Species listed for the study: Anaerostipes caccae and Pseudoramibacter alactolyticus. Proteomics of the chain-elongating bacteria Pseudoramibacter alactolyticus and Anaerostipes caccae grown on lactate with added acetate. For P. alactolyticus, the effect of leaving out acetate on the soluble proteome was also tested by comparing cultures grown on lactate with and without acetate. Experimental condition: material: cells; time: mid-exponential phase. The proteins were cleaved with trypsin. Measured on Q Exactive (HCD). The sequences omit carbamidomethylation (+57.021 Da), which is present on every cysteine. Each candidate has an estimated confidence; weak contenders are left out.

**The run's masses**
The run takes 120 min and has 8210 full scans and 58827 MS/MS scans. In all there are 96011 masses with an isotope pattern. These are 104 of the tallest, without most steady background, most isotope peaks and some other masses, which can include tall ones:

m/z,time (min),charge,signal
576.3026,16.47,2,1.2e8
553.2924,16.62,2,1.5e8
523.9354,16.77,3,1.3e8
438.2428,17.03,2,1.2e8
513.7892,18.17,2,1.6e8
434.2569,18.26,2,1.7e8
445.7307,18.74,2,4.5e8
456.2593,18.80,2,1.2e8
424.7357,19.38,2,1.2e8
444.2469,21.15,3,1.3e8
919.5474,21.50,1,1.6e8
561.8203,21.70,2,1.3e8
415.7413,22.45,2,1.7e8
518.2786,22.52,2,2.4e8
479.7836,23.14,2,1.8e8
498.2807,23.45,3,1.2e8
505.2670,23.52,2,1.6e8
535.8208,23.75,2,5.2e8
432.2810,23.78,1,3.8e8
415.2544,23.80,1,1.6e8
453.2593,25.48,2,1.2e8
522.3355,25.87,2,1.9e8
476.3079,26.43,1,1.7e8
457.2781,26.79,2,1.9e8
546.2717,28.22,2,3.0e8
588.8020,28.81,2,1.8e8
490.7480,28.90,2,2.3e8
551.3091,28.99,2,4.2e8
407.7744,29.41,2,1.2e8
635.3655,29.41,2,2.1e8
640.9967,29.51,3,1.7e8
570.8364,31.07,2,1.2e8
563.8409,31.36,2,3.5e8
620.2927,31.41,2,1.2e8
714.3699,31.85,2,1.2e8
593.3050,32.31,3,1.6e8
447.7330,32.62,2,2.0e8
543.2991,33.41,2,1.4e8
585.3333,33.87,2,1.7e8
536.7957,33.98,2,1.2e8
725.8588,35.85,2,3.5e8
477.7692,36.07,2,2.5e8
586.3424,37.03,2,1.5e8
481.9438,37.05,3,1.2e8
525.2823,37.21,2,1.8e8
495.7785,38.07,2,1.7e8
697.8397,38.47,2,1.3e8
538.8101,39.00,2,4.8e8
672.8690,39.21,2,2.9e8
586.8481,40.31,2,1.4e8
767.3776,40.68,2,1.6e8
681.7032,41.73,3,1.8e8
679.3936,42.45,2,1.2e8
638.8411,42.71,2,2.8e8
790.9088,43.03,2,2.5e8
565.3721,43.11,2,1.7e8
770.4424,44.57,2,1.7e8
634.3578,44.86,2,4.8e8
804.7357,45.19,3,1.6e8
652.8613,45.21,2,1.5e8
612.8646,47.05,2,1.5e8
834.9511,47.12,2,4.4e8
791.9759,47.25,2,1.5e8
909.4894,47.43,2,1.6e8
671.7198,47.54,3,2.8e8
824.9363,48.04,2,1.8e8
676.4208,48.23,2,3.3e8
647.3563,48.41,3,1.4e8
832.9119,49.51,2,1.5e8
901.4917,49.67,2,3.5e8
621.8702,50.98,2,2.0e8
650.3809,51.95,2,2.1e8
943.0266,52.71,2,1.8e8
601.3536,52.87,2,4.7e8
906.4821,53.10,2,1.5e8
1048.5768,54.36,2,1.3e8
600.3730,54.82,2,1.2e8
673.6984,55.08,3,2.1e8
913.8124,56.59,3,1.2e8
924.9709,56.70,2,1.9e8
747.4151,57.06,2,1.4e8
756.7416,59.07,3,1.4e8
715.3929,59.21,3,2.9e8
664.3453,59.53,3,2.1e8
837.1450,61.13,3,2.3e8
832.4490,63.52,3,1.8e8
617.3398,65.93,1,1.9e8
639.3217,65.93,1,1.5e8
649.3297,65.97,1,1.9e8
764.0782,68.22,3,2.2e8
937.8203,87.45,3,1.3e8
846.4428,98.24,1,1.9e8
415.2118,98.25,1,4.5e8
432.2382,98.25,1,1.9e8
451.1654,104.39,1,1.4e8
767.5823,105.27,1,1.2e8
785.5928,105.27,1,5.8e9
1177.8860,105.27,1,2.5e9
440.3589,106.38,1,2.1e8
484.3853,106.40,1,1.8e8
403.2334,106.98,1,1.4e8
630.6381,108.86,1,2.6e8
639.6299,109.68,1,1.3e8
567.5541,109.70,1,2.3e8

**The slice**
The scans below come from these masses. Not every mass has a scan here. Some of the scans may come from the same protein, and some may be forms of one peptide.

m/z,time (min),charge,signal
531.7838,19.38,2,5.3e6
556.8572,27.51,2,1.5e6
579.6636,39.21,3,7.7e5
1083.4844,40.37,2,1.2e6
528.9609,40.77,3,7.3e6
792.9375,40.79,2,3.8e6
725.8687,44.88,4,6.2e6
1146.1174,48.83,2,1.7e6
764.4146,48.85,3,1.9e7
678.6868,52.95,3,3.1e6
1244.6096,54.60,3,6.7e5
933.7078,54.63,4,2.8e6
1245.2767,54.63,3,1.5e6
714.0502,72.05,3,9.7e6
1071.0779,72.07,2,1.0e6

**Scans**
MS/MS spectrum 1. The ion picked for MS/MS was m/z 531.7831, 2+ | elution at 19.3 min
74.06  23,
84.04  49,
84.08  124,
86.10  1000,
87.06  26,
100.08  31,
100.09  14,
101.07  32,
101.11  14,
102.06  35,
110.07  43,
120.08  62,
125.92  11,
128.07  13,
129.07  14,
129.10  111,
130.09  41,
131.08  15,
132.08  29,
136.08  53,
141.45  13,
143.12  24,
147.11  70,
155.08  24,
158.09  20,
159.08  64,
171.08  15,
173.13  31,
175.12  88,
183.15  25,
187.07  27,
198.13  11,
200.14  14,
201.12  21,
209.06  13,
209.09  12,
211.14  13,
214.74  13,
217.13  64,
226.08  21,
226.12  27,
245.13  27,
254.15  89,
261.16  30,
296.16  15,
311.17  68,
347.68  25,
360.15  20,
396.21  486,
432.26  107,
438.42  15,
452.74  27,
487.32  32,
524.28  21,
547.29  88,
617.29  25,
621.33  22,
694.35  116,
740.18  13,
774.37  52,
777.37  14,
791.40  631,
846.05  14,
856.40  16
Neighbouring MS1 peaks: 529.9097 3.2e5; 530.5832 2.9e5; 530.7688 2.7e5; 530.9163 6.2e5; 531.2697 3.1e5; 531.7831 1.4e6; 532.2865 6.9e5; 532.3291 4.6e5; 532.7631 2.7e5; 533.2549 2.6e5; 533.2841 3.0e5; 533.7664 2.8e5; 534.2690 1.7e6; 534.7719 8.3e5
Best candidate: ASIPFDKER
Confidence: 99%
Not ruled out: none
Protein: 3-oxoacyl-[acyl-carrier-protein] synthase 2 (fabF, B0MI42, Anaerostipes caccae)
Fragment annotation:
86.10 immonium L/I
791.40 y(6)+
396.21 y(6)++
84.08 immonium K-NH3
694.35 y(5)+
432.26 y(3)+
254.15 b(3)-H2O+
547.29 y(4)+
175.12 y(1)+
159.08 b(2)+
217.13 internal PF-CO
120.08 immonium F
774.37 y(6)-NH3+
84.04 immonium E-H2O
102.06 immonium E
173.13 internal SI-CO
452.74 y(7)++
245.13 internal PF
183.15 internal IP-CO
347.68 y(5)++
617.29 internal PFDKE
201.12 internal SI
360.15 internal PFD
158.09 y(1)-NH3+
131.08 a(2)+
101.11 immonium K
211.14 internal IP

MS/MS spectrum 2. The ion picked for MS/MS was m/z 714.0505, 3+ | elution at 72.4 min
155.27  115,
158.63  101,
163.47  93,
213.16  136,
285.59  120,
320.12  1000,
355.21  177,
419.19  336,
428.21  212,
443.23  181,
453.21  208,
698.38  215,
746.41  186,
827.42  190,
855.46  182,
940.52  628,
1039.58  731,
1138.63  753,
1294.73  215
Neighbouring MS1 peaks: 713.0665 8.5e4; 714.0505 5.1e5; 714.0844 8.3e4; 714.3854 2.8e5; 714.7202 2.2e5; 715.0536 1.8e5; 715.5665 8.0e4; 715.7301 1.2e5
Best candidate: DGFVIGEGAGVVVLETLEHAK
Confidence: 90%
Not ruled out: none
Protein: 3-oxoacyl-[acyl-carrier-protein] synthase 2 (fabF, B0MI42, Anaerostipes caccae)
Fragment annotation:
320.12 b(3)+
1138.63 y(10)+
1039.58 y(9)+
940.52 y(8)+
419.19 b(4)+
1294.73 y(12)+
698.38 y(6)+
827.42 y(7)+
355.21 y(3)+
213.16 internal VI

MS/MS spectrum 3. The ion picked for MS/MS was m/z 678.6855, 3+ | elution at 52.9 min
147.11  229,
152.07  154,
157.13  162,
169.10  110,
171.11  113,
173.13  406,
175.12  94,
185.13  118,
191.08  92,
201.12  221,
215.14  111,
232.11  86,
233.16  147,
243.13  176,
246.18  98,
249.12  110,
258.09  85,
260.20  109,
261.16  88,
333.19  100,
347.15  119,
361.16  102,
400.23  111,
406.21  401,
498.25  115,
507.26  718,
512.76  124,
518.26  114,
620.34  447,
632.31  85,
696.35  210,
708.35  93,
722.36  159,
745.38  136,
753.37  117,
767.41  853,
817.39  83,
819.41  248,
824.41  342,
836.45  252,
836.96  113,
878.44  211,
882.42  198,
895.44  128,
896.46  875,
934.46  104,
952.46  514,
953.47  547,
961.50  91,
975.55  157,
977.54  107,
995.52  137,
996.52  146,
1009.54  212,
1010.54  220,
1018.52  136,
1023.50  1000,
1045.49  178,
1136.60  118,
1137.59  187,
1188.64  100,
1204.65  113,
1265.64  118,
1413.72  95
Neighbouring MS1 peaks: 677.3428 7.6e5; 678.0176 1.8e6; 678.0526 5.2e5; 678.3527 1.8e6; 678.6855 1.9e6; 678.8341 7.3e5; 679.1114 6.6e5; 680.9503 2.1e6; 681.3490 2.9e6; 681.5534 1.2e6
Best candidate: SMIGHGLGAAGAIEFITCVK via the M+2 peak
Confidence: 98%
Not ruled out: none
Protein: 3-oxoacyl-[acyl-carrier-protein] synthase 2 (fabF, B0MI42, Anaerostipes caccae)
Fragment annotation:
1023.50 b(12)+
896.46 y(7)+
767.41 y(6)+
507.26 y(4)+
953.47 b(11)+ 13C
952.46 b(11)+
620.34 y(5)+
406.21 y(3)+
824.41 b(9)+
147.11 y(1)+
1010.54 y(8)+ 13C
1009.54 y(8)+
878.44 y(7)-H2O+
696.35 b(7)+
1137.59 y(10)+
243.13 internal IE
157.13 internal AI-CO
233.16 internal FI-CO
745.38 y(15)-NH3++
895.44 b(10)+
1136.60 b(13)+
185.13 internal AI
1265.64 b(14)+
753.37 b(8)+
171.11 internal IG
215.14 internal IT
934.46 b(11)-H2O+
361.16 internal TCV
246.18 y(2)+
191.08 a(2)+
261.16 internal FI

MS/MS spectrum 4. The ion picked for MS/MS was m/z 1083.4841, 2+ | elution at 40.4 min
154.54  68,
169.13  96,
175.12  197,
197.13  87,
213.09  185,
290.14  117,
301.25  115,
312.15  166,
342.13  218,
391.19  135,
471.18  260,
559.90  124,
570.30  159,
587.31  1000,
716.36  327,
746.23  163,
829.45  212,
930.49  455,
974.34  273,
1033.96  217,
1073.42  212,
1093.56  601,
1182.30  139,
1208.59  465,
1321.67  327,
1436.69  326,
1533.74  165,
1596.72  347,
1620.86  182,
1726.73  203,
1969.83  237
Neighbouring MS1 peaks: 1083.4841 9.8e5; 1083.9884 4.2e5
Best candidate: VPDEECDLDYTLEPVTDR
Confidence: 99%
Not ruled out: none
Protein: 3-oxoacyl-[acyl-carrier-protein] synthase 2 (fabF, B0MI42, Anaerostipes caccae)
Fragment annotation:
587.31 y(5)+
1093.56 y(9)+
1208.59 y(10)+
930.49 y(8)+
1596.72 y(13)+
716.36 y(6)+
1321.67 y(11)+
1436.69 y(12)+
471.18 internal PDEE
1969.83 y(16)+
342.13 internal PDE
1033.96 y(17)++
829.45 y(7)+
1073.42 b(9)+
175.12 y(1)+
213.09 internal PD
312.15 b(3)+
746.23 internal PDEECD
391.19 y(3)+
290.14 y(2)+
169.13 a(2)+
197.13 b(2)+

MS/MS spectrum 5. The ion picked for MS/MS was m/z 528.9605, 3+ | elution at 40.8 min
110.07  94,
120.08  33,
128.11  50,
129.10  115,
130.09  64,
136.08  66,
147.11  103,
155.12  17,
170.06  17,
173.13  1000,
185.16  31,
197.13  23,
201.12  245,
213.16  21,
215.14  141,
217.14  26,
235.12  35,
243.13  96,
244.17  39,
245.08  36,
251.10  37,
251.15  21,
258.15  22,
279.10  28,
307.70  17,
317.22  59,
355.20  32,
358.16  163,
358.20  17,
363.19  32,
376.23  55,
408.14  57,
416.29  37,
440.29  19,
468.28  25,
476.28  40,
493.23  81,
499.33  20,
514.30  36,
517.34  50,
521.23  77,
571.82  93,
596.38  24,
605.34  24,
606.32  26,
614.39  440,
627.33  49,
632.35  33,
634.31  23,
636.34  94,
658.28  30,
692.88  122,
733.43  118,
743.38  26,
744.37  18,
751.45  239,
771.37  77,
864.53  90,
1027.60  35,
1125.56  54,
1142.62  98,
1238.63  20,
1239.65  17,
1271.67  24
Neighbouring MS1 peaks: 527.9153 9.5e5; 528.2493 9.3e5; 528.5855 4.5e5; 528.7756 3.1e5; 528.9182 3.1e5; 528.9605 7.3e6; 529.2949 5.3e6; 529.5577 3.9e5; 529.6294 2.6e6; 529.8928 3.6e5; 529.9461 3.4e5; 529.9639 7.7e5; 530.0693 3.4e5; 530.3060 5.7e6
Best candidate: TVLEDYIHPTVGLK
Confidence: 99%
Not ruled out: none
Protein: 3-oxoacyl-[acyl-carrier-protein] synthase 2 (fabF, B0MI42, Anaerostipes caccae)
Fragment annotation:
173.13 a(2)+
614.39 y(6)+
201.12 b(2)+
751.45 y(7)+
358.16 internal LED
215.14 internal LE-CO
692.88 y(12)++
733.43 y(7)-H2O+
129.10 y(1)-H2O+
147.11 y(1)+
1142.62 y(10)+
243.13 internal LE
636.34 y(11)++
110.07 immonium H
571.82 y(10)++
864.53 y(8)+
521.23 internal LEDY
136.08 immonium Y
130.09 y(1)-NH3+
317.22 y(3)+
408.14 internal EDY
376.23 y(7)++
517.34 y(5)+
627.33 y(11)-H2O++
416.29 y(4)+
251.10 internal DY-CO
514.30 y(9)++
245.08 internal ED
1027.60 y(9)+
235.12 internal HP
355.20 internal PTVG
185.16 internal VL-CO
279.10 internal DY
468.28 internal PTVGL
596.38 y(6)-H2O+
1271.67 y(11)+
258.15 internal TVG
251.15 internal IH
213.16 internal VL
499.33 y(5)-H2O+
307.70 y(6)++

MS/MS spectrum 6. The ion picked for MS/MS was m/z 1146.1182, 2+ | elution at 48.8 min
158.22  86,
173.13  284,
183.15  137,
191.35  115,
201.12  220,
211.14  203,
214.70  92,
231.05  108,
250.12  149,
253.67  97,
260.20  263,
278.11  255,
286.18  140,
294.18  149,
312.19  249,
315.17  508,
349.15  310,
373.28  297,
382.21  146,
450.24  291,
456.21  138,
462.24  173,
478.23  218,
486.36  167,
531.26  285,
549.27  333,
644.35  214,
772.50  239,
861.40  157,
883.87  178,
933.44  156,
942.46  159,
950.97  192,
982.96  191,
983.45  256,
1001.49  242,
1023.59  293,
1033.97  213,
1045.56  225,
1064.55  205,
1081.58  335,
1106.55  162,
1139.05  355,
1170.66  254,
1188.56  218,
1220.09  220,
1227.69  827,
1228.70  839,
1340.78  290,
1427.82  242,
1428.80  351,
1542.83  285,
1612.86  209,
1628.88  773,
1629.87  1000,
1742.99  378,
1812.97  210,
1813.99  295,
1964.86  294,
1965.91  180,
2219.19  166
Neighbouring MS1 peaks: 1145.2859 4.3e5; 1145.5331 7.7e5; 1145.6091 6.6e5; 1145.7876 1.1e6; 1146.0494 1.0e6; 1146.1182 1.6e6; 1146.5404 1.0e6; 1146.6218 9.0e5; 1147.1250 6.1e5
Best candidate: TVNYALSNSLGFGGHNATLLIK via the M+1 peak
Confidence: 90%
Not ruled out: TVNYALSN[+0.9840]SLGFGGHNATLLIK (5%)
A deamidated peptide is hard to tell from a heavier isotope of the unmodified one.
Protein: 3-oxoacyl-[acyl-carrier-protein] synthase 2 (fabF, B0MI42, Anaerostipes caccae)
Fragment annotation (top candidate):
1629.87 y(16)+ 13C
1228.70 y(12)+ 13C
1227.69 y(12)+
1628.88 y(16)+
315.17 b(3)+
549.27 b(5)+
349.15 internal NYA
373.28 y(3)+
1813.99 y(18)+ 13C
1023.59 y(10)+
450.24 a(4)+
1340.78 y(13)+
531.26 b(5)-H2O+
173.13 a(2)+
260.20 y(2)+
278.11 internal NY
1170.66 y(11)+
1427.82 y(14)+
772.50 y(7)+
1045.56 y(20)++
201.12 b(2)+
478.23 b(4)+
644.35 b(6)-H2O+
1812.97 y(18)+
950.97 b(19)-NH3++
462.24 internal NYAL
486.36 y(4)+
933.44 b(9)-NH3+
250.12 internal NY-CO
286.18 internal ATL

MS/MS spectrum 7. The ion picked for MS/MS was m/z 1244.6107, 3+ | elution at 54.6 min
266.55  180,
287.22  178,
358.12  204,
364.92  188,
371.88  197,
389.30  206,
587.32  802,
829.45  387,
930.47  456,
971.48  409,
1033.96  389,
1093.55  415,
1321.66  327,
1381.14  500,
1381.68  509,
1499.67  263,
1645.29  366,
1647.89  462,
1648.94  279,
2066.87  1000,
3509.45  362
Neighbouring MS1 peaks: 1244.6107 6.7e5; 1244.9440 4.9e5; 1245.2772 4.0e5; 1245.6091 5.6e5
Against scan 4, this peptide measures about 1565.86 Da heavier. The peaks in common include scan 4's y(5)+, y(7)+, y(8)+, y(9)+, y(11)+ and y(17)++.
Best candidate: TVLEDYIHPTVGLKVPDEECDLDYTLEPVTDR
Confidence: 90%
Not ruled out: none
Protein: 3-oxoacyl-[acyl-carrier-protein] synthase 2 (fabF, B0MI42, Anaerostipes caccae)
Fragment annotation:
2066.87 y(17)+
587.32 y(5)+
1381.14 y(24)++
1647.89 b(15)-H2O+
930.47 y(8)+
1093.55 y(9)+
971.48 b(8)+
1033.96 y(17)++
829.45 y(7)+
1645.29 y(28)++
1321.66 y(11)+

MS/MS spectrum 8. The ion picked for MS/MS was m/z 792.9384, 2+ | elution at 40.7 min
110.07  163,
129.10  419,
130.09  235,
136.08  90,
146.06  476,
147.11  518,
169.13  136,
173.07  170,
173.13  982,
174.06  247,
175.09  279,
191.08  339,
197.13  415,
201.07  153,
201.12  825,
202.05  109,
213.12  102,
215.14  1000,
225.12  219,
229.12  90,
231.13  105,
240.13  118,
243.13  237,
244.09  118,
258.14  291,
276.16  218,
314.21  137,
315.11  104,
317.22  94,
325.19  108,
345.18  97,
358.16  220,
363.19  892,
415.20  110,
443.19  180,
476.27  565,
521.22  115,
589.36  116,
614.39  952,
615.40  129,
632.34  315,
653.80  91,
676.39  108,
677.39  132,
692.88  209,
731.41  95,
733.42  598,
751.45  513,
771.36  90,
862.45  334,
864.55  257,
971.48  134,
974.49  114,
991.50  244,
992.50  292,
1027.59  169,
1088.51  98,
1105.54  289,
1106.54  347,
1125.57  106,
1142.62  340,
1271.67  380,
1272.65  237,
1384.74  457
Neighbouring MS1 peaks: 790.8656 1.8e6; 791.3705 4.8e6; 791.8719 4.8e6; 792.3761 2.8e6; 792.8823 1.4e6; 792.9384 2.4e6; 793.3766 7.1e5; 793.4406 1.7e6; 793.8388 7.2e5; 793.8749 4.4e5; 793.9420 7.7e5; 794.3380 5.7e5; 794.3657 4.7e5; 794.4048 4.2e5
Same neutral mass as scan 5, in a different charge state and at about the same time. Shared peaks include scan 5's y(1)+, y(3)+, y(6)+, y(7)+, y(9)+, y(10)+, y(11)+ and y(12)++.
Best candidate: TVLEDYIHPTVGLK
Confidence: 99%
Not ruled out: none
Protein: 3-oxoacyl-[acyl-carrier-protein] synthase 2 (fabF, B0MI42, Anaerostipes caccae)
Fragment annotation:
173.13 a(2)+
614.39 y(6)+
201.12 b(2)+
733.42 y(13)-H2O++
147.11 y(1)+
751.45 y(7)+
1384.74 y(12)+
129.10 y(1)-H2O+
1271.67 y(11)+
1142.62 y(10)+
258.14 internal TVG
130.09 y(1)-NH3+
358.16 internal LED
692.88 y(12)++
1027.59 y(9)+
110.07 immonium H
314.21 b(3)+
971.48 b(8)+
240.13 internal TVG-H2O
521.22 internal LEDY
317.22 y(3)+
136.08 immonium Y

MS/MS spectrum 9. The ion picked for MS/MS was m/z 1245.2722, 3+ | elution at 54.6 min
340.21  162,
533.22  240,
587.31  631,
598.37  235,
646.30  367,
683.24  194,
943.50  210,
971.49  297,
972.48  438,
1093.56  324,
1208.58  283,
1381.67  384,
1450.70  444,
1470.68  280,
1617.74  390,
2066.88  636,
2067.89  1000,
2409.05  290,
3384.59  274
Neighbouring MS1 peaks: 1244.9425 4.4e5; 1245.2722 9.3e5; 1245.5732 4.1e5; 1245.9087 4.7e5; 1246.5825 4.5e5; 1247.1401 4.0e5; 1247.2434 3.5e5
Best candidate: TVLEDYIHPTVGLKVPDEECDLDYTLEPVTDR via the M+2 peak
Confidence: 60%
Not ruled out: none
Protein: 3-oxoacyl-[acyl-carrier-protein] synthase 2 (fabF, B0MI42, Anaerostipes caccae), if the peptide is right
Fragment annotation:
2067.89 y(17)+ 13C
2066.88 y(17)+
587.31 y(5)+
1093.56 y(9)+
971.49 b(8)+
1208.58 y(10)+

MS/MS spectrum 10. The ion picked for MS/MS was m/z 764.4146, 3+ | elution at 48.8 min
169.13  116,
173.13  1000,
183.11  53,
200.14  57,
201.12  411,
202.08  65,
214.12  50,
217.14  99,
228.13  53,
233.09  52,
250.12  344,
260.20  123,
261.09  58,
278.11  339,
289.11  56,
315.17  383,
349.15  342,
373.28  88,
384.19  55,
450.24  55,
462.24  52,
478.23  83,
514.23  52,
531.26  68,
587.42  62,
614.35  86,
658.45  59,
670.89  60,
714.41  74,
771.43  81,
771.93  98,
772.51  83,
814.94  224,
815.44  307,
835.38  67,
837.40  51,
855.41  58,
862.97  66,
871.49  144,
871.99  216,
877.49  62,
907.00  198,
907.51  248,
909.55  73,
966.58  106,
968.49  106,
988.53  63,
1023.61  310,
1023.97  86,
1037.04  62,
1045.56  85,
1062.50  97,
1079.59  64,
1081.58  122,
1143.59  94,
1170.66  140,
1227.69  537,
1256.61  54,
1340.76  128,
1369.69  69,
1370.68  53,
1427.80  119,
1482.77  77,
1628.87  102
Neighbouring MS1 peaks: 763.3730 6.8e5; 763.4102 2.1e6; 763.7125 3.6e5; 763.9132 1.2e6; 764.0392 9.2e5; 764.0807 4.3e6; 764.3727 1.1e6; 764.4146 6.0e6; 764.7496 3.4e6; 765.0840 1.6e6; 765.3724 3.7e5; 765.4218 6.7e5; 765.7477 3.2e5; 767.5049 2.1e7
Best candidate: TVNYALSNSLGFGGHNATLLIK via the M+1 peak
Confidence: 99%
Not ruled out: none
Protein: 3-oxoacyl-[acyl-carrier-protein] synthase 2 (fabF, B0MI42, Anaerostipes caccae)
Fragment annotation:
173.13 a(2)+
1227.69 y(12)+
201.12 b(2)+
315.17 b(3)+
250.12 internal NY-CO
349.15 internal NYA
278.11 internal NY
1023.61 y(10)+
815.44 y(16)++ 13C
907.51 y(18)++ 13C
814.94 y(16)++
871.99 y(17)++ 13C
907.00 y(18)++
871.49 y(17)++
1170.66 y(11)+
1340.76 y(13)+
260.20 y(2)+
1427.80 y(14)+
966.58 y(9)+
1628.87 y(16)+
771.93 y(15)++ 13C
373.28 y(3)+
614.35 y(12)++
1045.56 y(20)++
478.23 b(4)+
772.51 y(7)+
771.43 y(15)++
714.41 y(14)++
909.55 y(8)+
531.26 b(5)-H2O+
862.97 y(17)-NH3++
202.08 internal SN
988.53 y(19)++
587.42 y(5)+
1037.04 y(20)-NH3++
670.89 y(13)++
658.45 y(6)+
289.11 internal SNS
450.24 a(4)+
183.11 b(2)-H2O+
462.24 internal NYAL
214.12 internal VN

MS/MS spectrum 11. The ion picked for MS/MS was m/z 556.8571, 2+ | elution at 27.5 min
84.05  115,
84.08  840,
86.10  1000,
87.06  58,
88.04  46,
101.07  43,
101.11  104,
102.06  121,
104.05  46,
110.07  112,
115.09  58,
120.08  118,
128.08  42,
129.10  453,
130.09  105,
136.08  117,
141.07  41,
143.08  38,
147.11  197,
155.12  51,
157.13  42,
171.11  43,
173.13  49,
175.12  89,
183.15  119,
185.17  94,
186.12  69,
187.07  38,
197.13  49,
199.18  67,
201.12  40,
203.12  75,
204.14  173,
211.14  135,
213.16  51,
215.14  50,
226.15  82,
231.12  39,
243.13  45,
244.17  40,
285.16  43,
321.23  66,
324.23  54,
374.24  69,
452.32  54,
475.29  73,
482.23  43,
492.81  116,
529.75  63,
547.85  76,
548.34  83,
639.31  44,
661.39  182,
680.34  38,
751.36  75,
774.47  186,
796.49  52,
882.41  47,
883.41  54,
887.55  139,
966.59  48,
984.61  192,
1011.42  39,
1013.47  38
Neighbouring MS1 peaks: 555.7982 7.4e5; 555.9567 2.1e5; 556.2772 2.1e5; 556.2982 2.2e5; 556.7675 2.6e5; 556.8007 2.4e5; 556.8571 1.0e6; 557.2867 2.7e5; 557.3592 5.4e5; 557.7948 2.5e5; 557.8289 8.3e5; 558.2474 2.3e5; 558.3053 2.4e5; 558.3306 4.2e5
Best candidate: KPLISVTGIGK
Confidence: 99%
Not ruled out: none
Protein: Hydrogenase maturation factor (ANACAC_02012, B0MEL7, Anaerostipes caccae)
Fragment annotation:
86.10 immonium L/I
84.08 immonium K-NH3
129.10 y(1)-H2O+
147.11 y(1)+
984.61 y(10)+
774.47 y(8)+
661.39 y(7)+
204.14 y(2)+
887.55 y(9)+
211.14 internal PL
183.15 internal PL-CO
492.81 y(10)++
130.09 y(1)-NH3+
101.11 a(1)+
548.34 precursor-NH3++
226.15 b(2)+
547.85 precursor-H2O++
475.29 y(5)+
374.24 y(4)+
186.12 y(2)-H2O+
321.23 b(3)-H2O+
324.23 internal PLI
452.32 b(4)+
796.49 b(8)+
173.13 internal IS-CO
966.59 b(10)+
171.11 internal GI
201.12 internal IS

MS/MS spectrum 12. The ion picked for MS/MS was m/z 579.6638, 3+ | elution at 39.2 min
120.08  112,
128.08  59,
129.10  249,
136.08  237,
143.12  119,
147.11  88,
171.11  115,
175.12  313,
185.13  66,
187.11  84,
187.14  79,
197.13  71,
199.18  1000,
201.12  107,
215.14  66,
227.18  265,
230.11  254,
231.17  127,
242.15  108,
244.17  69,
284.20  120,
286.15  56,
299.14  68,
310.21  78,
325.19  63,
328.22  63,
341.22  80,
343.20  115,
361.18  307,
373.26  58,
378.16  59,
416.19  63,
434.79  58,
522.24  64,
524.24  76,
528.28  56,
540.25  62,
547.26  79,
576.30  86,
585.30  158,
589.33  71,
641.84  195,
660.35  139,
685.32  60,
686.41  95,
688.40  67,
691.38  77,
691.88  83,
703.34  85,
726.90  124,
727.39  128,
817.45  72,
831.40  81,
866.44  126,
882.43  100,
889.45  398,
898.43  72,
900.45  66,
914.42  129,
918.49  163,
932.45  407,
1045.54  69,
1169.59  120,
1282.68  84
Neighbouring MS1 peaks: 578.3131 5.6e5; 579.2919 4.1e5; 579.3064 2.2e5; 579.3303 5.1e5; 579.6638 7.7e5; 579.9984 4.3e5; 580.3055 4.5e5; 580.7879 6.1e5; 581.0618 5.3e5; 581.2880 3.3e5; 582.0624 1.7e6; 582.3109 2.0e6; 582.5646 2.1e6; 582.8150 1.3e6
Best candidate: LGIAVIGGHTEVTDVVR via the M+1 peak
Confidence: 99%
Not ruled out: none
Protein: Hydrogenase maturation factor (ANACAC_02012, B0MEL7, Anaerostipes caccae)
Fragment annotation:
175.12 y(1)+
641.84 y(12)++
918.49 y(8)+
585.30 y(11)++
727.39 y(14)++ 13C
726.90 y(14)++
1169.59 y(11)+
284.20 b(3)+
143.12 a(2)+
171.11 b(2)+
242.15 internal GIA
576.30 y(11)-H2O++
1282.68 y(12)+
691.88 y(13)++ 13C
341.22 internal GIAV
691.38 y(13)++
817.45 y(7)+
589.33 y(5)+
688.40 y(6)+
373.26 y(3)+
528.28 y(9)++

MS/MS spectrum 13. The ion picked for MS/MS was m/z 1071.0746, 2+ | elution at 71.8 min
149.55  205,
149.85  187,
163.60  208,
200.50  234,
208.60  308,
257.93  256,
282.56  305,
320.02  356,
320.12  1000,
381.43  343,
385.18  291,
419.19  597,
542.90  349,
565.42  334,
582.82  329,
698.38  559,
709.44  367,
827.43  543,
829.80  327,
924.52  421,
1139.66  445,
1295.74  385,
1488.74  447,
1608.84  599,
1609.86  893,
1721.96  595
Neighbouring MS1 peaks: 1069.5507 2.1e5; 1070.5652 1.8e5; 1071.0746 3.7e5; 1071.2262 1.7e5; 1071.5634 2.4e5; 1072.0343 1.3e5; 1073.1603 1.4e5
Best candidate: DGFVIGEGAGVVVLETLEHAK via the M+1 peak
Confidence: 90%
Not ruled out: none
Protein: 3-oxoacyl-[acyl-carrier-protein] synthase 2 (fabF, B0MI42, Anaerostipes caccae)
Fragment annotation:
320.12 b(3)+
1608.84 y(16)+
419.19 b(4)+
1721.96 y(17)+
698.38 y(6)+
827.43 y(7)+

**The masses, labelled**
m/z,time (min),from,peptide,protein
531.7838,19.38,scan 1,ASIPFDKER,fabF
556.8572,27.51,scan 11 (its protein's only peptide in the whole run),KPLISVTGIGK,Hydrogenase maturation factor (B0MEL7) (rests on one peptide)
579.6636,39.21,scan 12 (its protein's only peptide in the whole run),LGIAVIGGHTEVTDVVR via the M+1 peak,Hydrogenase maturation factor (B0MEL7) (rests on one peptide)
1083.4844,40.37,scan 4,VPDEECDLDYTLEPVTDR,fabF
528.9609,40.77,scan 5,TVLEDYIHPTVGLK,fabF
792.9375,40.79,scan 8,TVLEDYIHPTVGLK,fabF
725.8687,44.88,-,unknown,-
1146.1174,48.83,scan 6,TVNYALSNSLGFGGHNATLLIK via the M+1 peak,fabF
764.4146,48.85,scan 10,TVNYALSNSLGFGGHNATLLIK via the M+1 peak,fabF
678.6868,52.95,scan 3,SMIGHGLGAAGAIEFITCVK via the M+2 peak,fabF
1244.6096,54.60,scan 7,TVLEDYIHPTVGLKVPDEECDLDYTLEPVTDR,fabF
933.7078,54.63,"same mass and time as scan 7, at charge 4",TVLEDYIHPTVGLKVPDEECDLDYTLEPVTDR,fabF
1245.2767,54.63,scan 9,TVLEDYIHPTVGLKVPDEECDLDYTLEPVTDR via the M+2 peak (uncertain),"fabF, if the peptide is right"
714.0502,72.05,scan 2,DGFVIGEGAGVVVLETLEHAK,fabF
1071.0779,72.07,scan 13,DGFVIGEGAGVVVLETLEHAK via the M+1 peak,fabF

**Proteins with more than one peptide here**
- Scans 1, 2, 3, 4, 5, 6, 7, 8, 10 and 13: 7 peptides of 3-oxoacyl-[acyl-carrier-protein] synthase 2 (fabF, B0MI42, Anaerostipes caccae). These scans cover residues 219-248 and 337-410 of its 414 residues. Scan 9 may belong here too.
- Scans 11 and 12: 2 peptides of Hydrogenase maturation factor (ANACAC_02012, B0MEL7, Anaerostipes caccae). These scans cover residues 65-92 of its 282 residues.